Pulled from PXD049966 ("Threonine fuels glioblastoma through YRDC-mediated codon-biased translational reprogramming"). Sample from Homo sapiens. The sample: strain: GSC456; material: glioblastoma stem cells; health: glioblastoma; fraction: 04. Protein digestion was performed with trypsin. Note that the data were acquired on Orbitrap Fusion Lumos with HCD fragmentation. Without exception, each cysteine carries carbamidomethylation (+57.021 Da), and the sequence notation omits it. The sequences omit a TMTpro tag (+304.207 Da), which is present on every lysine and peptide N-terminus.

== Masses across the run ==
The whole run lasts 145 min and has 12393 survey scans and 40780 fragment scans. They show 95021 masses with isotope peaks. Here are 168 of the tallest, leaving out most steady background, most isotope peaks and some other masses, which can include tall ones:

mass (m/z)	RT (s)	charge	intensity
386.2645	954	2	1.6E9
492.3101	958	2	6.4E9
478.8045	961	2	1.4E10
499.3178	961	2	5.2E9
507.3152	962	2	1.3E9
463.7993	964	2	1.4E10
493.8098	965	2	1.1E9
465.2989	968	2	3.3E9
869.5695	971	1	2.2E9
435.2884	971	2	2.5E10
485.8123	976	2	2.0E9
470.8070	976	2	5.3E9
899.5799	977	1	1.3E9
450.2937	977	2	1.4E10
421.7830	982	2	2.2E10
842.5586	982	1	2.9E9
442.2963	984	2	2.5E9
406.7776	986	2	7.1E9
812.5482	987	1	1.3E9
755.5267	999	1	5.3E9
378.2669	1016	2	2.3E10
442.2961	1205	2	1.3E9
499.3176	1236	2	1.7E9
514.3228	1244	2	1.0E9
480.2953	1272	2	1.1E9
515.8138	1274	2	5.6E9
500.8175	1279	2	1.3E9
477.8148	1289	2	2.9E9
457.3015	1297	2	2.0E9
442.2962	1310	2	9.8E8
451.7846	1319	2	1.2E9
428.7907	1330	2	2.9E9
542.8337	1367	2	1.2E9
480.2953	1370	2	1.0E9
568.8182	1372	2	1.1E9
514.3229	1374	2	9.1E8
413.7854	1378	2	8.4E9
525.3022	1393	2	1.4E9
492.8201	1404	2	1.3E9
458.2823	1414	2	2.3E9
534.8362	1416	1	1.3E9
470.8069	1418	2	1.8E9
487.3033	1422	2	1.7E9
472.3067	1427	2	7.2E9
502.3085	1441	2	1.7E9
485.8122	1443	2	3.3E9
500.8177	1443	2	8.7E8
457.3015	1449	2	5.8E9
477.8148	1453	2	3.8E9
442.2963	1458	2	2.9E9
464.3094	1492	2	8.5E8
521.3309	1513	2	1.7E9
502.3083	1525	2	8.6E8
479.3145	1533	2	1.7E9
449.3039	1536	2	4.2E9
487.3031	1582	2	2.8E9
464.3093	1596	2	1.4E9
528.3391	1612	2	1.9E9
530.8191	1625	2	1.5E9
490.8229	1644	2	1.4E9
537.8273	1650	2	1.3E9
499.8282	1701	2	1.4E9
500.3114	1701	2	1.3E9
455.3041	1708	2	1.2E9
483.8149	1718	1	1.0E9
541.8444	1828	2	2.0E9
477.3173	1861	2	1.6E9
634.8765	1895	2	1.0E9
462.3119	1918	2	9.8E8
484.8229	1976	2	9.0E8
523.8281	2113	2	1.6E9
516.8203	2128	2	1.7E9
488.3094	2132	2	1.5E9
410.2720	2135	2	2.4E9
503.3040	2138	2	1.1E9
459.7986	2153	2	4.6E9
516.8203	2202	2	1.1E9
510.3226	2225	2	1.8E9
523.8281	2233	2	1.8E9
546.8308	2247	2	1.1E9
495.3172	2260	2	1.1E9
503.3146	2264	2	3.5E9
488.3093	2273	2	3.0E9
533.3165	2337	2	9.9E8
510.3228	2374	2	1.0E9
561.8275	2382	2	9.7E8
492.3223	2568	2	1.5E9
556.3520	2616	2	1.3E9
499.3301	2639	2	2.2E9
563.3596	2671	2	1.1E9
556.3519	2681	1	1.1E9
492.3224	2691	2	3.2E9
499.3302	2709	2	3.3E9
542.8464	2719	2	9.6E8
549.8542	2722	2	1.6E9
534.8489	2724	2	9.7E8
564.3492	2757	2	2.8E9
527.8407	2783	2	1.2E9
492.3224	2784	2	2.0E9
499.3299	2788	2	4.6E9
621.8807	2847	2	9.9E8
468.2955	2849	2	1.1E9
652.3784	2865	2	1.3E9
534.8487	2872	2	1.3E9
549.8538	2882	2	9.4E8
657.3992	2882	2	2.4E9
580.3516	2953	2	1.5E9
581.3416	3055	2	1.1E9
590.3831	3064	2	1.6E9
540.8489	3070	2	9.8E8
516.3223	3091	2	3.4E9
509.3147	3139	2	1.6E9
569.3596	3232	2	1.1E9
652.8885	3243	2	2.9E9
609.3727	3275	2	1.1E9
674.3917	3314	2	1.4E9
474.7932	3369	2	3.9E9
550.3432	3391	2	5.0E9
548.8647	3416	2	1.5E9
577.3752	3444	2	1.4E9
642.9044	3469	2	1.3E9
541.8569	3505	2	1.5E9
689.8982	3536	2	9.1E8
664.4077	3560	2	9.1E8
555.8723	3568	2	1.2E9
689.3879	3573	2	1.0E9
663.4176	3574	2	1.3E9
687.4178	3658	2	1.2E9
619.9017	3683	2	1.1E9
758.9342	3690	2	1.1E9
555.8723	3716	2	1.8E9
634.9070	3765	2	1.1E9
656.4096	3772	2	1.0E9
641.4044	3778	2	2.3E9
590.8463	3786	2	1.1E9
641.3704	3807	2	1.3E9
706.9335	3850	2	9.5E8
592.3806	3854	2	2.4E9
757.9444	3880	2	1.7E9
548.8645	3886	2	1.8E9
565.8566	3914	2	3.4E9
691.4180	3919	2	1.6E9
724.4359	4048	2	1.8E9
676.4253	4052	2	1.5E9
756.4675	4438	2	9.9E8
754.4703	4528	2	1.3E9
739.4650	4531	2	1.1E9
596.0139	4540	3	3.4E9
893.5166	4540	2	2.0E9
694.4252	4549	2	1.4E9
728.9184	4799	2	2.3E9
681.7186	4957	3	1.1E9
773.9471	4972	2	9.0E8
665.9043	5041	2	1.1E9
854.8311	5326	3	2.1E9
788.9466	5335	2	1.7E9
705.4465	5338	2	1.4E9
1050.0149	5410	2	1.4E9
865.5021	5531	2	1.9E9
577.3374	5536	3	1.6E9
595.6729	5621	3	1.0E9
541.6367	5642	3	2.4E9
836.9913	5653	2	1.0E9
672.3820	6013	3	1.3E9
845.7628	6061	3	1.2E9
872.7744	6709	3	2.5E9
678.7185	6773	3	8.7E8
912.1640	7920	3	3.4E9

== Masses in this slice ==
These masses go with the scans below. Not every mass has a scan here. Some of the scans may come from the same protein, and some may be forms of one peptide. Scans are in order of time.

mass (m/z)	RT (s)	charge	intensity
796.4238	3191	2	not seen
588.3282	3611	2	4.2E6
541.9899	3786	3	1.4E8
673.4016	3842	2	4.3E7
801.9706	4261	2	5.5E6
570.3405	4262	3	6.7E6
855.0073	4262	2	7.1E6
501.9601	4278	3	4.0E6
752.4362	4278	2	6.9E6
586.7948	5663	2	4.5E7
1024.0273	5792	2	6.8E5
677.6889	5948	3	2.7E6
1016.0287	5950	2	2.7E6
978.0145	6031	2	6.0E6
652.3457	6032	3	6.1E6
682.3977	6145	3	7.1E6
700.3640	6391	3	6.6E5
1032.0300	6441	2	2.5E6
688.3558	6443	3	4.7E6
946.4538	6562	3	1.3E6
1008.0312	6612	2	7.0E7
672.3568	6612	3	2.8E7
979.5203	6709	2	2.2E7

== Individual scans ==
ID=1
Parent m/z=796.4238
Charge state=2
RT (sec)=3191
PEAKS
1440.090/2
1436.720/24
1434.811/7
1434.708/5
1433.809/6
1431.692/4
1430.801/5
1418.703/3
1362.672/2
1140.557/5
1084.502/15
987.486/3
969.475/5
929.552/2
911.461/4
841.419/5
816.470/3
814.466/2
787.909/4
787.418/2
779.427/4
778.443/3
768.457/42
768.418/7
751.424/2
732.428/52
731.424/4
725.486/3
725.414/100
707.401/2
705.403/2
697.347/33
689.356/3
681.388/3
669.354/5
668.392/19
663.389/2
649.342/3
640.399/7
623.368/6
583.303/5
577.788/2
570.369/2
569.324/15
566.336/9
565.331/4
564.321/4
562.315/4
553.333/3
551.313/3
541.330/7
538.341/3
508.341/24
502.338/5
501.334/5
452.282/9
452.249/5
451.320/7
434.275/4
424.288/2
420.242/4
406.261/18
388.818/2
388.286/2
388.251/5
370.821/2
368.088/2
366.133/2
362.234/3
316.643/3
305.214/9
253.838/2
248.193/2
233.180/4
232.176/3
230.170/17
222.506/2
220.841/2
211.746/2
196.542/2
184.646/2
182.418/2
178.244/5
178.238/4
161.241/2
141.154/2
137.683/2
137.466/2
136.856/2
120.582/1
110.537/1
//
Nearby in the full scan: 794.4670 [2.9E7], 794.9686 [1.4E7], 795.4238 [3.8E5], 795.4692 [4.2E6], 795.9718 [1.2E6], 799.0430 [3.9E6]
ID: FTQCQN[Deamidated]GK [99%]
Source protein: Structural maintenance of chromosomes protein 2 (SMC2, O95347)
Fragment ions: 305.214 intact tag | 424.288 a1+ | 451.320 y1+ | 452.282 b1+ | 508.341 y2+ | 553.333 b2+ | 623.368 y3+ | 681.388 b3+ | 751.424 y4+ | 787.418 parent-H2O++ | 787.909 parent-NH3++ | 841.419 b4+ | 911.461 y5+ | 969.475 b5+ | 1084.502 b6+ | 1140.557 y7+

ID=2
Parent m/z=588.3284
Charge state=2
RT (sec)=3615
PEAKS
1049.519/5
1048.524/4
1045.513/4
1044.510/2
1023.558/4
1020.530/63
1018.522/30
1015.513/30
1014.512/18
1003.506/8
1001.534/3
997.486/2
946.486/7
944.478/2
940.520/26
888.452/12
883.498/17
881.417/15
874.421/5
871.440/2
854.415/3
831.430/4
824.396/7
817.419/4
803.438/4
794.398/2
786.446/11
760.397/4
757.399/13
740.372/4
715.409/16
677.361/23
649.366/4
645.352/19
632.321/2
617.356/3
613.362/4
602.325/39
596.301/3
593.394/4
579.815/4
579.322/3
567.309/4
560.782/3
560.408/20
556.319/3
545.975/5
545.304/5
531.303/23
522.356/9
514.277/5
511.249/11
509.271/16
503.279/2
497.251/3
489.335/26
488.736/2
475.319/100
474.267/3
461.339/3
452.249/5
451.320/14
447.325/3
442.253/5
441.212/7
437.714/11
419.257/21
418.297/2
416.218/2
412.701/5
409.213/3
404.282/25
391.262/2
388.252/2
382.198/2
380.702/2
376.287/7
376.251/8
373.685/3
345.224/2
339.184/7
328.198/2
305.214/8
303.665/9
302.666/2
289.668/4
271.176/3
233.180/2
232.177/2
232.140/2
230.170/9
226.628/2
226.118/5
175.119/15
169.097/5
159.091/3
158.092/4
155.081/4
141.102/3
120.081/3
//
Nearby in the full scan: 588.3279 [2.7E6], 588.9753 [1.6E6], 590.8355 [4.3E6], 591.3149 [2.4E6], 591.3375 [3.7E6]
ID: NPEWGLR [95%]
Source protein: Methyltransferase-like 26 (METTL26, Q96S19)
Fragment ions: 158.092 y1-NH3+ | 159.091 immonium W | 175.119 y1+ | 271.176 y2-NH3+ | 305.214 intact tag | 328.198 y3-NH3+ | 345.224 y3+ | 391.262 a1+ | 419.257 b1+ | 514.277 y4-NH3+ | 531.303 y4+ | 579.322 parent-H2O++ | 579.815 parent-NH3++ | 617.356 a3+ | 645.352 b3+ | 740.372 y6-NH3+ | 757.399 y6+ | 803.438 a4+ | 831.430 b4+ | 888.452 b5+ | 1001.534 b6+

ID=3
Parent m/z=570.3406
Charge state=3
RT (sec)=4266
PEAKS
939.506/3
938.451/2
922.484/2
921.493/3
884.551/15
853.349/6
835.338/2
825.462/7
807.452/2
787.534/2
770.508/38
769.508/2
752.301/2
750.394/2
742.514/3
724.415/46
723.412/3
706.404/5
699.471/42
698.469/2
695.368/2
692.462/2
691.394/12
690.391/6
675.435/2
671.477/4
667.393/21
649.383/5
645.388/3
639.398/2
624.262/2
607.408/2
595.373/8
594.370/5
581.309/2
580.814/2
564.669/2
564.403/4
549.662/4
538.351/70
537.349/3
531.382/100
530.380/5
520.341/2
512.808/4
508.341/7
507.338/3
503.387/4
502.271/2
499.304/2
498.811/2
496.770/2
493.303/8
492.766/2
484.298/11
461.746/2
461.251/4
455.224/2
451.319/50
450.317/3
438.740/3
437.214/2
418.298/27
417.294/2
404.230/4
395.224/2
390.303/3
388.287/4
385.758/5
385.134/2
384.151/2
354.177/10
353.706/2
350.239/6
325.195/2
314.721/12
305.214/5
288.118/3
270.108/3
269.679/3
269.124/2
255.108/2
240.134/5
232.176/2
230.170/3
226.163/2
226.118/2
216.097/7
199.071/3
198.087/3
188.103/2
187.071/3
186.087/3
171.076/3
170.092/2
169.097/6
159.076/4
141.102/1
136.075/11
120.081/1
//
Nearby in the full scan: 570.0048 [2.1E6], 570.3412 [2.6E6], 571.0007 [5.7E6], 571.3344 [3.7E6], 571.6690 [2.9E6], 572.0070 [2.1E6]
ID: LIPAANTGESK [99%]
Source protein: 14-3-3 protein epsilon (YWHAE, P62258)
Fragment ions: 141.102 int(PA-CO) | 159.076 int(TG) | 169.097 int(PA) | 186.087 int(AN) | 187.071 int(GE) | 188.103 int(NT-CO) | 198.087 int(NT-H2O) | 216.097 int(NT) | 226.163 y1++ | 240.134 int(PAA) | 269.679 y2++ | 270.108 int(TGE-H2O) | 288.118 int(TGE) | 305.214 intact tag | 325.195 y3-H2O++ | 353.706 y4-H2O++ | 354.177 int(PAAN) | 390.303 a1+ | 404.230 y5-H2O++ | 418.298 b1+ | 451.319 y1+ | 455.224 int(PAANT) | 461.251 y6-H2O++ | 461.746 y6-NH3++ | 496.770 y7-H2O++ | 503.387 a2+ | 520.341 y2-H2O+ | 531.382 b2+ | 538.351 y2+ | 564.669 parent-NH3+++ | 580.814 y9-H2O++ | 581.309 y9-NH3++ | 649.383 y3-H2O+ | 667.393 y3+ | 671.477 a4+ | 699.471 b4+ | 706.404 y4-H2O+ | 724.415 y4+ | 742.514 a5+ | 770.508 b5+ | 807.452 y5-H2O+ | 825.462 y5+ | 884.551 b6+ | 921.493 y6-H2O+ | 922.484 y6-NH3+ | 939.506 y6+

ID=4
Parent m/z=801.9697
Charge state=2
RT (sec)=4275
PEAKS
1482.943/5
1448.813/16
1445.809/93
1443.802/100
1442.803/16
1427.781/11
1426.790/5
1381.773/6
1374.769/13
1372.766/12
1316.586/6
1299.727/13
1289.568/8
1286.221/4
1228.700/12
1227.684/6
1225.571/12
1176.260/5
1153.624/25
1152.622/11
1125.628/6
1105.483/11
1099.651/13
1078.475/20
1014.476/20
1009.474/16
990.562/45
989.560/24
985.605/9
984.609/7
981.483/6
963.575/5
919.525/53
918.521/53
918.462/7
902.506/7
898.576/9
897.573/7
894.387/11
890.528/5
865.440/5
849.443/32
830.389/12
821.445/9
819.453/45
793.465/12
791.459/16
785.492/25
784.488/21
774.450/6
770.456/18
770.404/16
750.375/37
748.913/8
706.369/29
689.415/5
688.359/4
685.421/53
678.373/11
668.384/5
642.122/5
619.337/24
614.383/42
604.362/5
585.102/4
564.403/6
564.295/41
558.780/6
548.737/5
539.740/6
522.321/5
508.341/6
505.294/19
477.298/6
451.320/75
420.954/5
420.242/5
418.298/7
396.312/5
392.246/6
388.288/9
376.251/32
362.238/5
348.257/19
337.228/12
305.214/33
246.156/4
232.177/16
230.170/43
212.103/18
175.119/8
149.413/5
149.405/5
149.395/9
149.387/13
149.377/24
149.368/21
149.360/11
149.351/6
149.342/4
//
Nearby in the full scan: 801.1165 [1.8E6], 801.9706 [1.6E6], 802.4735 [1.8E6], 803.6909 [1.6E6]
ID: AENSLVAYK [99%]
Source protein: 14-3-3 protein epsilon (YWHAE, P62258)
Fragment ions: 305.214 intact tag | 348.257 a1+ | 376.251 b1+ | 451.320 y1+ | 477.298 a2+ | 505.294 b2+ | 614.383 y2+ | 619.337 b3+ | 678.373 a4+ | 685.421 y3+ | 688.359 b4-H2O+ | 706.369 b4+ | 784.488 y4+ | 791.459 a5+ | 793.465 parent-NH3++ | 819.453 b5+ | 890.528 a6+ | 897.573 y5+ | 918.521 b6+ | 919.525 b6+ isotope | 984.609 y6+ | 989.560 b7+ | 1152.622 b8+ | 1227.684 y8+

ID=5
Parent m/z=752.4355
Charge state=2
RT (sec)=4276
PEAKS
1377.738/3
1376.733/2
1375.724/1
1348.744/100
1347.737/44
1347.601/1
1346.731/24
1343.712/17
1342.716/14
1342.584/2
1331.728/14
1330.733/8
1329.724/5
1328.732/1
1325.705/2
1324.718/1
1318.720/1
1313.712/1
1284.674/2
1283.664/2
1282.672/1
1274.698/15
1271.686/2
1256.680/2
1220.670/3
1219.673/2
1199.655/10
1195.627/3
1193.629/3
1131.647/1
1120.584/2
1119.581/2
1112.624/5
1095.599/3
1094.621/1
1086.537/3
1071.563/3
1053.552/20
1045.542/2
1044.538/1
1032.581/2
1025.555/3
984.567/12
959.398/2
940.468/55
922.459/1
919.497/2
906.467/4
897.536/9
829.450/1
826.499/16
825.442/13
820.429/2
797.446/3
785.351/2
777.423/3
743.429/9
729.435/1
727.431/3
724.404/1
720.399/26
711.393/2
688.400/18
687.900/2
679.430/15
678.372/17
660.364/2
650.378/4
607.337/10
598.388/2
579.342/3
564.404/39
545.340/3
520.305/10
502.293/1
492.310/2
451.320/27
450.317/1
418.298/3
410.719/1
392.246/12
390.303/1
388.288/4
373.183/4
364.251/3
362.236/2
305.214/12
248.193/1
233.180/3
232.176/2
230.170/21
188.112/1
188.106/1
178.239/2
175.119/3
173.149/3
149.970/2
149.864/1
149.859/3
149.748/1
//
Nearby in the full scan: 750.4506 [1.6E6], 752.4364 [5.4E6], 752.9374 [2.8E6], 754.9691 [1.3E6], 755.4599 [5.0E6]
ID: SQSAFDLK [99%]
Source protein: Structural maintenance of chromosomes protein 2 (SMC2, O95347)
Fragment ions: 305.214 intact tag | 364.251 a1+ | 392.246 b1+ | 451.320 y1+ | 492.310 a2+ | 502.293 b2-H2O+ | 520.305 b2+ | 564.404 y2+ | 579.342 a3+ | 607.337 b3+ | 650.378 a4+ | 660.364 b4-H2O+ | 678.372 b4+ | 679.430 y3+ | 743.429 parent-H2O++ | 797.446 a5+ | 825.442 b5+ | 826.499 y4+ | 897.536 y5+ | 922.459 b6-H2O+ | 940.468 b6+ | 984.567 y6+ | 1025.555 a7+ | 1053.552 b7+ | 1094.621 y7-H2O+ | 1095.599 y7-NH3+ | 1112.624 y7+

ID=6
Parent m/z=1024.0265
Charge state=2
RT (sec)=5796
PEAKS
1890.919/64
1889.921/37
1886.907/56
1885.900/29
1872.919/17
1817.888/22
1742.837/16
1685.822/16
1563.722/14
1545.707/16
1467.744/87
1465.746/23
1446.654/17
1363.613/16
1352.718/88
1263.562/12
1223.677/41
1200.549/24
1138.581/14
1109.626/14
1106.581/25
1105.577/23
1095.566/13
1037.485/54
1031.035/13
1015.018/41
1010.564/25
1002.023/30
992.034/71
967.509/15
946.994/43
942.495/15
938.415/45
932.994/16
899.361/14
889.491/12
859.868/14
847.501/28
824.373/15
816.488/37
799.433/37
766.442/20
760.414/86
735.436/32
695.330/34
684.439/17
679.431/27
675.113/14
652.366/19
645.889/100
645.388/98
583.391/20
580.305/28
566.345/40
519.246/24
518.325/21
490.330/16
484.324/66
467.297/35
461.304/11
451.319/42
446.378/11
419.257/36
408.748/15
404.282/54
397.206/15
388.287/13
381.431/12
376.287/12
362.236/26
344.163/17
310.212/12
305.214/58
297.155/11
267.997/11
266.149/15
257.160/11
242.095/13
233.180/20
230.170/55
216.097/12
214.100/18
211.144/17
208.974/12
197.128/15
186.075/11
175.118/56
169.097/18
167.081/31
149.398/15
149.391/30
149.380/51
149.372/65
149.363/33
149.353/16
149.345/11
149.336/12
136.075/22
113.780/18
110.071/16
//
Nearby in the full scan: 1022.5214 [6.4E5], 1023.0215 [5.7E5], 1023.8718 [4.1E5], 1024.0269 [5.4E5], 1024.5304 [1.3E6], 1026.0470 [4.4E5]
ID: GW[Dioxidation]DENVYYTVPLVR [90%]
Source protein: Protein NipSnap homolog 1 (NIPSNAP1, Q9BPW8)
Fragment ions: 136.075 immonium Y | 175.118 y1+ | 257.160 y2-NH3+ | 305.214 intact tag | 310.212 int(VPL) | 362.236 b1+ | 467.297 y4-NH3+ | 484.324 y4+ | 580.305 b2+ | 583.391 y5+ | 684.439 y6+ | 695.330 b3+ | 824.373 b4+ | 847.501 y7+ | 938.415 b5+ | 1010.564 y8+ | 1015.018 parent-H2O++ | 1037.485 b6+ | 1109.626 y9+ | 1200.549 b7+ | 1223.677 y10+ | 1352.718 y11+ | 1363.613 b8+ | 1446.654 b9-H2O+ | 1467.744 y12+ | 1545.707 b10-H2O+ | 1563.722 b10+ | 1685.822 y13+ | 1872.919 b13+

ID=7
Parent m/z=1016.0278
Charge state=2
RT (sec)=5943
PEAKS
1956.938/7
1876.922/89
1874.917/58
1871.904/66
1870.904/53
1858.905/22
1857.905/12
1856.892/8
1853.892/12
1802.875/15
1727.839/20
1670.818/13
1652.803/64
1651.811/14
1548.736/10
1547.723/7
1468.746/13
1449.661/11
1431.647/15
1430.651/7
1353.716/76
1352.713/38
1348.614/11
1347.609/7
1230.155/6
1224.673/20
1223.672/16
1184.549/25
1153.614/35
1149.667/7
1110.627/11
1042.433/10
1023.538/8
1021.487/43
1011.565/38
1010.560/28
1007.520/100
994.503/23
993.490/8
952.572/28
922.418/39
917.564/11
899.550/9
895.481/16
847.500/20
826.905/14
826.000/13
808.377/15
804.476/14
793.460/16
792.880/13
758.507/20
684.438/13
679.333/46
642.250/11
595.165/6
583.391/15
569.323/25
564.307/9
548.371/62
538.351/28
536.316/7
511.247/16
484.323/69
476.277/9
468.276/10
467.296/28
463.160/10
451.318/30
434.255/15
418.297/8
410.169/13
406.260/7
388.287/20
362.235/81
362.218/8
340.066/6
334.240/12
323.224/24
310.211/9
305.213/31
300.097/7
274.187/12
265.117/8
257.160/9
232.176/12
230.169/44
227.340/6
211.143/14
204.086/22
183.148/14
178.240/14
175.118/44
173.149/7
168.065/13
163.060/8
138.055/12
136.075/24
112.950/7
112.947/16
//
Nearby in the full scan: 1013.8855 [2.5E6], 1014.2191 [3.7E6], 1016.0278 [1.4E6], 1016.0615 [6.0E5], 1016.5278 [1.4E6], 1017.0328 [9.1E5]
Compared with scan 6, this peptide measures about 16.00 Da lighter. Recurring here: scan 6's y1+, y4+, y5+, y6+, y7+, y8+, y10+ and y11+. Moved by the same mass: that scan's b2+ to 564.307, b3+ to 679.333, b4+ to 808.377, b5+ to 922.418, b6+ to 1021.487.
ID: GW[Oxidation]DENVYYTVPLVR [90%]
Source protein: Protein NipSnap homolog 1 (NIPSNAP1, Q9BPW8)
Fragment ions: 136.075 immonium Y | 175.118 y1+ | 257.160 y2-NH3+ | 274.187 y2+ | 305.213 intact tag | 310.211 int(VPL) | 334.240 a1+ | 362.235 b1+ | 467.296 y4-NH3+ | 484.323 y4+ | 536.316 a2+ | 564.307 b2+ | 583.391 y5+ | 679.333 b3+ | 684.438 y6+ | 808.377 b4+ | 826.905 y13-NH3++ | 847.500 y7+ | 922.418 b5+ | 993.490 a6+ | 1007.520 parent-NH3++ | 1010.560 y8+ | 1021.487 b6+ | 1184.549 b7+ | 1223.672 y10+ | 1224.673 y10+ isotope | 1347.609 b8+ | 1348.614 b8+ isotope | 1352.713 y11+ | 1430.651 b9-H2O+ | 1547.723 b10+ | 1548.736 b10+ isotope | 1651.811 y13-H2O+

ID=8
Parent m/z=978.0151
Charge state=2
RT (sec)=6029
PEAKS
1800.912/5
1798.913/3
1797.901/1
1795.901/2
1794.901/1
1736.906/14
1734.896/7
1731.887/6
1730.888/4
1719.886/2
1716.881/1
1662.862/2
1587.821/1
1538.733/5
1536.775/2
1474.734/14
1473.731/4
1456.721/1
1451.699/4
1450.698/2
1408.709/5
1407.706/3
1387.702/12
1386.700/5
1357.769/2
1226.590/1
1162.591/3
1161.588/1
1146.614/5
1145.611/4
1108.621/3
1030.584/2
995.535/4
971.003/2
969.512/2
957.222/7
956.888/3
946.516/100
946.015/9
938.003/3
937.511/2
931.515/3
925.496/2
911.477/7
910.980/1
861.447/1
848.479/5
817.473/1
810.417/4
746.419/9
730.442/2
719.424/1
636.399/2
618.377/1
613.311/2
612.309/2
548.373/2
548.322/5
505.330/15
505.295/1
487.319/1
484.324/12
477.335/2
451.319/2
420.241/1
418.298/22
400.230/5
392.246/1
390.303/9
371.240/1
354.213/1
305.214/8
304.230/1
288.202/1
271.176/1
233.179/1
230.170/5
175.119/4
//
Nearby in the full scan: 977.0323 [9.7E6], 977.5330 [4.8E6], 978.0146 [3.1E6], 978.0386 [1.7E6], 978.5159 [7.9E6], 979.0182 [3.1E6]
ID: ISPQSNVDFDLM[Oxidation]LR [99%]
Source protein: Methyltransferase-like 26 (METTL26, Q96S19)
Fragment ions: 175.119 y1+ | 271.176 y2-NH3+ | 288.202 y2+ | 305.214 intact tag | 371.240 y3-CH4SO+ | 390.303 a1+ | 418.298 b1+ | 477.335 a2+ | 484.324 y4-CH4SO+ | 487.319 b2-H2O+ | 505.330 b2+ | 548.322 y4+ | 730.442 b4+ | 746.419 y6-CH4SO+ | 810.417 y6+ | 817.473 b5+ | 861.447 y7-CH4SO+ | 931.515 b6+ | 946.015 parent-CH4SO++ | 1030.584 b7+ | 1145.611 b8+ | 1146.614 b8+ isotope | 1161.588 y10-CH4SO+ | 1386.700 y12-CH4SO+ | 1407.706 b10+ | 1408.709 b10+ isotope | 1450.698 y12+ | 1473.731 y13-CH4SO+

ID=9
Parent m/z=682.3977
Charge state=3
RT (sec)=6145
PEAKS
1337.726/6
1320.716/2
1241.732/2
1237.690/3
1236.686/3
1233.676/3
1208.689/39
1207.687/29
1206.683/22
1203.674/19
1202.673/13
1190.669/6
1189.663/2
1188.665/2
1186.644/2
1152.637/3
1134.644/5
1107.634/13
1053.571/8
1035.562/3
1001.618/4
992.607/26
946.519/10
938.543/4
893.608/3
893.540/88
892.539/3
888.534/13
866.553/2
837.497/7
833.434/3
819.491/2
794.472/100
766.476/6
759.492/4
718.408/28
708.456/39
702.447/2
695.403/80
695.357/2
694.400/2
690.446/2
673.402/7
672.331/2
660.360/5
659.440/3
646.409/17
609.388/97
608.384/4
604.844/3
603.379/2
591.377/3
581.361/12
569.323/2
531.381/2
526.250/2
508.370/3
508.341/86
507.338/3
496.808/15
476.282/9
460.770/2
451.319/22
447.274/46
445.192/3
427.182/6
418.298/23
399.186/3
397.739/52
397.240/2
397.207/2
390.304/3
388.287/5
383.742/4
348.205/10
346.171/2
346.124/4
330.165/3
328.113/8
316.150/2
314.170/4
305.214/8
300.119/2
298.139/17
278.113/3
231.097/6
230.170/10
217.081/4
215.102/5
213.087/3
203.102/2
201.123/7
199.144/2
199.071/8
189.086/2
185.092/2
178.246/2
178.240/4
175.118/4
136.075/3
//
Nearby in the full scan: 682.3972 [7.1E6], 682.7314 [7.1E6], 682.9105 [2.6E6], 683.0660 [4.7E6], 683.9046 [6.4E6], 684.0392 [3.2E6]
ID: LYNVVVDTEVTGK [99%]
Source protein: Structural maintenance of chromosomes protein 2 (SMC2, O95347)
Fragment ions: 136.075 immonium Y | 189.086 int(DT-CO) | 199.071 int(DT-H2O) | 199.144 int(VV) | 201.123 int(VT) | 203.102 int(TE-CO) | 213.087 int(TE-H2O) | 215.102 int(VD) | 217.081 int(DT) | 231.097 int(TE) | 278.113 int(YN) | 298.139 int(VDT-H2O) | 305.214 intact tag | 314.170 int(VVD) | 316.150 int(VDT) | 328.113 int(DTE-H2O) | 330.165 int(TEV) | 346.124 int(DTE) | 390.304 a1+ | 418.298 b1+ | 445.192 int(VDTE) | 451.319 y1+ | 460.770 y6-H2O++ | 508.341 y2+ | 581.361 b2+ | 591.377 y3-H2O+ | 609.388 y3+ | 690.446 y4-H2O+ | 695.403 b3+ | 708.456 y4+ | 766.476 a4+ | 794.472 b4+ | 819.491 y5-H2O+ | 837.497 y5+ | 893.540 b5+ | 938.543 y6+ | 992.607 b6+ | 1035.562 y7-H2O+ | 1053.571 y7+ | 1107.634 b7+ | 1152.637 y8+ | 1190.669 b8-H2O+ | 1208.689 b8+ | 1337.726 b9+
Probably co-isolated: LLDLELTSR (2+, m/z 682.41): 175.118 y1+ | 476.282 y4+ | 531.381 b2+ | 646.409 b3+ | 718.408 y6+ | 759.492 b4+ | 833.434 y7+ | 888.534 b5+ | 946.519 y8+ | 1001.618 b6+

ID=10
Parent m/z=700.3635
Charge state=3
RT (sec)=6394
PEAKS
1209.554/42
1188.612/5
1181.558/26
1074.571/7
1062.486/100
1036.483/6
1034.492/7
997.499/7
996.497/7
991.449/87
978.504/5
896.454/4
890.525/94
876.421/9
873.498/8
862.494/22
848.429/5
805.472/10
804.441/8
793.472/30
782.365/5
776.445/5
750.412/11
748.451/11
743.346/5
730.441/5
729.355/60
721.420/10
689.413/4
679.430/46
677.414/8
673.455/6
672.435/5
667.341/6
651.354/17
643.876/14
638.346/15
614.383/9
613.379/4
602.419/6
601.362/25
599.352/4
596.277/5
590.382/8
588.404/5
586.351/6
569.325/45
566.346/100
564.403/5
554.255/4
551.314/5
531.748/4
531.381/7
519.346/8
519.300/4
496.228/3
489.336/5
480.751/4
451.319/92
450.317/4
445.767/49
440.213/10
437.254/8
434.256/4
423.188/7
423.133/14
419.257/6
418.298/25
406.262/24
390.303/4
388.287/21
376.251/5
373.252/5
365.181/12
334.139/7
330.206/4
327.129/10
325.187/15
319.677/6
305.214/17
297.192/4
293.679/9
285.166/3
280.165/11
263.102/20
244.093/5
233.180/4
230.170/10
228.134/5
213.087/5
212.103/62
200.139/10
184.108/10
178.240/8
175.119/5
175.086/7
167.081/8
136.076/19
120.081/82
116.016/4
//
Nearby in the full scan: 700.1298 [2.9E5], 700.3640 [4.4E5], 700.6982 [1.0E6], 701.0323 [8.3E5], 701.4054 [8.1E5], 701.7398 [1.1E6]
ID: TYCFDAFPNIDK [99%]
Source protein: Alpha/beta hydrolase domain-containing protein 17B (ABHD17B, Q5VST6)
Fragment ions: 120.081 immonium F | 136.076 immonium Y | 184.108 int(PN-CO) | 200.139 int(NI-CO) | 212.103 int(PN) | 228.134 int(NI) | 263.102 int(FD) | 305.214 intact tag | 325.187 int(PNI) | 334.139 int(FDA) | 406.262 b1+ | 423.133 int(CFD) | 437.254 y5-NH3++ | 440.213 int(PNID) | 445.767 y5++ | 451.319 y1+ | 519.300 y6++ | 551.314 b2-H2O+ | 566.346 y2+ | 569.325 b2+ | 679.430 y3+ | 729.355 b3+ | 776.445 y4-NH3+ | 793.472 y4+ | 848.429 a4+ | 873.498 y5-NH3+ | 876.421 b4+ | 890.525 y5+ | 991.449 b5+ | 1034.492 a6+ | 1062.486 b6+ | 1181.558 a7+ | 1209.554 b7+

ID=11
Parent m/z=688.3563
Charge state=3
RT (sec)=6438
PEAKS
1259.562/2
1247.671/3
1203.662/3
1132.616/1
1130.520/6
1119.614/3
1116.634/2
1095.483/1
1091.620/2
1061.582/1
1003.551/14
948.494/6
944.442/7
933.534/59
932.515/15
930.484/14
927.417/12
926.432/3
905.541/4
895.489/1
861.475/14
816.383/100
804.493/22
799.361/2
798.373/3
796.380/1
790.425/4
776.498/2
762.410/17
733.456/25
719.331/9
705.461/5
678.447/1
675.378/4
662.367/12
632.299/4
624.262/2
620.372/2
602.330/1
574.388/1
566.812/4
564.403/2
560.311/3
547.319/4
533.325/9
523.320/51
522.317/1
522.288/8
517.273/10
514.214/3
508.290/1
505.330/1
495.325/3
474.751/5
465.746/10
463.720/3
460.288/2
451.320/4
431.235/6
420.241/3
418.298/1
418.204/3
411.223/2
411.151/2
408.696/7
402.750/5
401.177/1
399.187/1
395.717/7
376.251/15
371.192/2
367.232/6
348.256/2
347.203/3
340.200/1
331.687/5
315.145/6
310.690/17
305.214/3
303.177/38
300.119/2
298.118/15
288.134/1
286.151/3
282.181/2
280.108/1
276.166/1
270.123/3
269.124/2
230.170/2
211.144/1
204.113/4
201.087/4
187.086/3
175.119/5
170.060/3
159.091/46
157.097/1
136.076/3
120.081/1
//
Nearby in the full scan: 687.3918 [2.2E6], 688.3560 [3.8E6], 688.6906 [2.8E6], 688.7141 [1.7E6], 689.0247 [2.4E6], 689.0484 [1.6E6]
ID: AFPLAEWQPSDVDQR [99%]
Source protein: Methyltransferase-like 26 (METTL26, Q96S19)
Fragment ions: 120.081 immonium F | 159.091 immonium W | 175.119 y1+ | 201.087 int(AE) | 211.144 int(PL) | 282.181 int(PLA) | 286.151 y2-NH3+ | 300.119 int(PSD) | 303.177 y2+ | 305.214 intact tag | 315.145 int(WQ) | 348.256 a1+ | 376.251 b1+ | 399.187 int(PSDV) | 401.177 y3-NH3+ | 408.696 y7++ | 411.223 int(PLAE) | 418.204 y3+ | 463.720 y8-H2O++ | 495.325 a2+ | 514.214 int(PSDVD) | 517.273 y4+ | 523.320 b2+ | 620.372 b3+ | 632.299 y5+ | 705.461 a4+ | 719.331 y6+ | 733.456 b4+ | 776.498 a5+ | 798.373 y7-H2O+ | 799.361 y7-NH3+ | 804.493 b5+ | 816.383 y7+ | 905.541 a6+ | 926.432 y8-H2O+ | 927.417 y8-NH3+ | 933.534 b6+ | 944.442 y8+ | 1091.620 a7+ | 1119.614 b7+ | 1130.520 y9+ | 1247.671 b8+ | 1259.562 y10+

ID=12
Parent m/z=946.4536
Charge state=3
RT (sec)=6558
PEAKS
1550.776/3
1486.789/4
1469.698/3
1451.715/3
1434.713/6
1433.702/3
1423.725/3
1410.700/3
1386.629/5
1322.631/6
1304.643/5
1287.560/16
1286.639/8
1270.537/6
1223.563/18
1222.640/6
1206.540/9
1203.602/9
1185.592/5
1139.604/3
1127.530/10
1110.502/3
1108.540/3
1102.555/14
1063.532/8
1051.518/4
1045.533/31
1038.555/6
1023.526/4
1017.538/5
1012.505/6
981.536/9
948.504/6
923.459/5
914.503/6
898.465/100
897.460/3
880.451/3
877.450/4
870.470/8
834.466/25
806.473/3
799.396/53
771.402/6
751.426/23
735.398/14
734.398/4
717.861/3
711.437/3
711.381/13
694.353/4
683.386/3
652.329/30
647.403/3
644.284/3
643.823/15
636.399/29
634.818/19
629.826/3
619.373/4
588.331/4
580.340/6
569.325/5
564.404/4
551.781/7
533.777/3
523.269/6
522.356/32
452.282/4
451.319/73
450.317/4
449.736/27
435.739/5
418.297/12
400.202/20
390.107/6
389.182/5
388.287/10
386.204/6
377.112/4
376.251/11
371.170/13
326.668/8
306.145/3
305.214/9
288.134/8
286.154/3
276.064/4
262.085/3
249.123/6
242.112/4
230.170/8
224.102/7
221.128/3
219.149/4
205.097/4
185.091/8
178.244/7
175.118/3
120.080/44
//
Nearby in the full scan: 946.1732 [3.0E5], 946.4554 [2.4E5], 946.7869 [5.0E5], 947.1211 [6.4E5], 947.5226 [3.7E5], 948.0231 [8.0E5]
ID: AM[Oxidation]EFVFGTTFVCDNM[Oxidation]DNAK [99%]
Source protein: Structural maintenance of chromosomes protein 2 (SMC2, O95347)
Fragment ions: 120.080 immonium F | 205.097 int(FG) | 221.128 int(TF-CO) | 249.123 int(TF) | 262.085 int(NM[Oxidation]) | 276.064 int(CD) | 288.134 int(FGT-H2O) | 305.214 intact tag | 306.145 int(FGT) | 376.251 b1+ | 377.112 int(DNM[Oxidation]) | 390.107 int(CDN) | 449.736 y5++ | 451.319 y1+ | 522.356 y2+ | 588.331 b3-CH4SO+ | 619.373 y3-NH3+ | 636.399 y3+ | 644.284 y8++ | 652.329 b3+ | 734.398 y4-NH3+ | 735.398 b4-CH4SO+ | 751.426 y4+ | 771.402 a4+ | 799.396 b4+ | 834.466 y5-CH4SO+ | 870.470 a5+ | 880.451 b5-H2O+ | 898.465 b5+ | 948.504 y6-CH4SO+ | 981.536 b6-CH4SO+ | 1012.505 y6+ | 1017.538 a6+ | 1038.555 b7-CH4SO+ | 1045.533 b6+ | 1063.532 y7-CH4SO+ | 1102.555 b7+ | 1110.502 y7-NH3+ | 1127.530 y7+ | 1139.604 b8-CH4SO+ | 1185.592 b8-H2O+ | 1203.602 b8+ | 1223.563 y8-CH4SO+ | 1270.537 y8-NH3+ | 1286.639 b9-H2O+ | 1287.560 y8+ | 1304.643 b9+ | 1322.631 y9-CH4SO+ | 1386.629 y9+ | 1423.725 a10+ | 1433.702 b10-H2O+ | 1451.715 b10+ | 1469.698 y10-CH4SO+ | 1486.789 b11-CH4SO+ | 1550.776 b11+

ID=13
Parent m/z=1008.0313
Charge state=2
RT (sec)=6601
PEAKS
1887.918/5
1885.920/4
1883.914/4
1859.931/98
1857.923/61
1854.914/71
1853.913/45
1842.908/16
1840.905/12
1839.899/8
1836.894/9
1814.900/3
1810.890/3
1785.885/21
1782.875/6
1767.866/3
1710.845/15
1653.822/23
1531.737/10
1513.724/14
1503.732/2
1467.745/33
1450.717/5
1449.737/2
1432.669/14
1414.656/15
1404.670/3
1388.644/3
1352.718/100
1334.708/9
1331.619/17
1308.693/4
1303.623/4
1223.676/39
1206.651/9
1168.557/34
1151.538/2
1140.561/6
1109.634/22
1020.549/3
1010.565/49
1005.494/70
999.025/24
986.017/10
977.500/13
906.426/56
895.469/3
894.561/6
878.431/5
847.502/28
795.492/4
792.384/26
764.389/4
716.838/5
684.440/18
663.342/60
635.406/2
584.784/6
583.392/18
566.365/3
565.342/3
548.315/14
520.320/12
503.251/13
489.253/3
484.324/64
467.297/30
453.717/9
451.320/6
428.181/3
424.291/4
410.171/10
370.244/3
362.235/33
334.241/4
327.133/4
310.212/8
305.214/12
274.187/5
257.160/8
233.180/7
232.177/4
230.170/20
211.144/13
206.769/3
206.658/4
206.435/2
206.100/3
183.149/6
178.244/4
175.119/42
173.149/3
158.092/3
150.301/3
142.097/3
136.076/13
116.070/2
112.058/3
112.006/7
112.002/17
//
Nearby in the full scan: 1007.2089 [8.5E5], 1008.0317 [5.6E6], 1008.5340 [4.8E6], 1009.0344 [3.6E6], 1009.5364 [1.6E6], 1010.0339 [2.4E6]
Against scan 7, this peptide measures about 15.99 Da lighter. Recurring here: that scan's y2+, y4+, y5+, y6+, y7+, y8+, y10+ and y11+. Shifted by that mass: that scan's b2+ to 548.315, b3+ to 663.342, b4+ to 792.384, b5+ to 906.426, b6+ to 1005.494.
ID: GWDENVYYTVPLVR [99%]
Source protein: Protein NipSnap homolog 1 (NIPSNAP1, Q9BPW8)
Fragment ions: 136.076 immonium Y | 158.092 y1-NH3+ | 175.119 y1+ | 183.149 int(PL-CO) | 211.144 int(PL) | 257.160 y2-NH3+ | 274.187 y2+ | 305.214 intact tag | 310.212 int(VPL) | 327.133 int(YY) | 334.241 a1+ | 362.235 b1+ | 370.244 y3-NH3+ | 410.171 int(YYT-H2O) | 428.181 int(YYT) | 467.297 y4-NH3+ | 484.324 y4+ | 520.320 a2+ | 548.315 b2+ | 566.365 y5-NH3+ | 583.392 y5+ | 663.342 b3+ | 684.440 y6+ | 764.389 a4+ | 792.384 b4+ | 847.502 y7+ | 878.431 a5+ | 906.426 b5+ | 977.500 a6+ | 999.025 parent-H2O++ | 1005.494 b6+ | 1010.565 y8+ | 1109.634 y9+ | 1140.561 a7+ | 1151.538 b7-NH3+ | 1168.557 b7+ | 1206.651 y10-NH3+ | 1223.676 y10+ | 1303.623 a8+ | 1331.619 b8+ | 1334.708 y11-H2O+ | 1352.718 y11+ | 1404.670 a9+ | 1414.656 b9-H2O+ | 1432.669 b9+ | 1449.737 y12-H2O+ | 1450.717 y12-NH3+ | 1467.745 y12+ | 1503.732 a10+ | 1513.724 b10-H2O+ | 1531.737 b10+ | 1653.822 y13+

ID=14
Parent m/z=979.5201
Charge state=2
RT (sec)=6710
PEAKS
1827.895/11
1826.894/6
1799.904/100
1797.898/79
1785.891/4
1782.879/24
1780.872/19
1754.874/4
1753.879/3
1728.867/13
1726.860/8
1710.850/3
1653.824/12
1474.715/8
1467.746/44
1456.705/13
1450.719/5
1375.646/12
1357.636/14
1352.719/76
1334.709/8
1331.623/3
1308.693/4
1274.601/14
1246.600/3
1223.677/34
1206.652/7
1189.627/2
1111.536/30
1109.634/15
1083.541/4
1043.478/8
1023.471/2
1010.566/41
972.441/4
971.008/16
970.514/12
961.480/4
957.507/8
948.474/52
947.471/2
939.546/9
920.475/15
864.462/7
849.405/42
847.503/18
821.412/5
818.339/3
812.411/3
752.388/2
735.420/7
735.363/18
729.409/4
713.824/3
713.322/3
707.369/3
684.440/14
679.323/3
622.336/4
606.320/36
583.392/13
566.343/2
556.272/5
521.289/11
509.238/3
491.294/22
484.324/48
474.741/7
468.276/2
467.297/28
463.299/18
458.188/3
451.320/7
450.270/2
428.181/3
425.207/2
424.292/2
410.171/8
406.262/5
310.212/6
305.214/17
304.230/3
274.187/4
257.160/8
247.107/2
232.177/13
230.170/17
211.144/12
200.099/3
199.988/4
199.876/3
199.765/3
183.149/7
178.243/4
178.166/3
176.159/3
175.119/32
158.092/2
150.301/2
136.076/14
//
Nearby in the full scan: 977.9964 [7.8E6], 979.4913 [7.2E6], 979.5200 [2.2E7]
Against scan 13, the neutral mass is about 57.02 Da lighter. Shared peaks include that scan's y5+, y6+, y7+, y8+, y9+, y10+, y11+ and y12+. Moved by the same mass: that scan's b2+ to 491.294 (b1+ here), b3+ to 606.320 (b2+ here), b4+ to 735.363 (b3+ here), b5+ to 849.405 (b4+ here), b6+ to 948.474 (b5+ here).
ID: WDENVYYTVPLVR [99%]
Source protein: Protein NipSnap homolog 1 (NIPSNAP1, Q9BPW8)
Fragment ions: 136.076 immonium Y | 158.092 y1-NH3+ | 175.119 y1+ | 183.149 int(PL-CO) | 211.144 int(PL) | 257.160 y2-NH3+ | 274.187 y2+ | 305.214 intact tag | 310.212 int(VPL) | 410.171 int(YYT-H2O) | 428.181 int(YYT) | 458.188 int(DENV) | 463.299 a1+ | 467.297 y4-NH3+ | 484.324 y4+ | 491.294 b1+ | 583.392 y5+ | 606.320 b2+ | 684.440 y6+ | 707.369 a3+ | 735.363 b3+ | 821.412 a4+ | 847.503 y7+ | 849.405 b4+ | 920.475 a5+ | 948.474 b5+ | 970.514 parent-H2O++ | 971.008 parent-NH3++ | 1010.566 y8+ | 1083.541 a6+ | 1109.634 y9+ | 1111.536 b6+ | 1206.652 y10-NH3+ | 1223.677 y10+ | 1246.600 a7+ | 1274.601 b7+ | 1334.709 y11-H2O+ | 1352.719 y11+ | 1357.636 b8-H2O+ | 1375.646 b8+ | 1450.719 y12-NH3+ | 1456.705 b9-H2O+ | 1467.746 y12+ | 1474.715 b9+

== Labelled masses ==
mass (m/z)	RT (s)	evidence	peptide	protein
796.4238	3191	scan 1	FTQCQN[Deamidated]GK	SMC2
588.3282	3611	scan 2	NPEWGLR	METTL26
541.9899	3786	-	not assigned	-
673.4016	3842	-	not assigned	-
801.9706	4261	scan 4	AENSLVAYK	YWHAE
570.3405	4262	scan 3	LIPAANTGESK	YWHAE
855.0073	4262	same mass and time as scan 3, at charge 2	LIPAANTGESK	YWHAE
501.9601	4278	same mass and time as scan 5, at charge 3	SQSAFDLK	SMC2
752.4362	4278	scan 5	SQSAFDLK	SMC2
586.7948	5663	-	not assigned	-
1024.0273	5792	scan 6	GW[Dioxidation]DENVYYTVPLVR	NIPSNAP1
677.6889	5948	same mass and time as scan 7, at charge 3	GW[Oxidation]DENVYYTVPLVR	NIPSNAP1
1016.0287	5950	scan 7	GW[Oxidation]DENVYYTVPLVR	NIPSNAP1
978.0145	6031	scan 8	ISPQSNVDFDLM[Oxidation]LR	METTL26
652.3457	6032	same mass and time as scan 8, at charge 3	ISPQSNVDFDLM[Oxidation]LR	METTL26
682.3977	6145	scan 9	LYNVVVDTEVTGK	SMC2
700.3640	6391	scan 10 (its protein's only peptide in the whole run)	TYCFDAFPNIDK	ABHD17B (rests on one peptide)
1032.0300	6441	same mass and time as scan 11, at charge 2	AFPLAEWQPSDVDQR	METTL26
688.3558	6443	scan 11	AFPLAEWQPSDVDQR	METTL26
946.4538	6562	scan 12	AM[Oxidation]EFVFGTTFVCDNM[Oxidation]DNAK	SMC2
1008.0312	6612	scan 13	GWDENVYYTVPLVR	NIPSNAP1
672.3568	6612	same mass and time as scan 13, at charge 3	GWDENVYYTVPLVR	NIPSNAP1
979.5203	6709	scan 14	WDENVYYTVPLVR	NIPSNAP1

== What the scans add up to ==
- Scans 1, 5, 9 and 12: 4 peptides of Structural maintenance of chromosomes protein 2 (SMC2, O95347). These scans cover residues 313-320, 549-561, 619-637 and 1171-1178 of its 1197 residues.
- Scans 2, 8 and 11: 3 peptides of Methyltransferase-like 26 (METTL26, Q96S19). These scans cover residues 48-62, 148-161 and 164-170 of its 204 residues.
- Scans 3 and 4: 2 peptides of 14-3-3 protein epsilon (YWHAE, P62258). These scans cover residues 108-118 and 145-153 of its 255 residues.
- Scans 6, 7, 13 and 14: 2 peptides of Protein NipSnap homolog 1 (NIPSNAP1, Q9BPW8). These scans cover residues 255-268 of its 284 residues.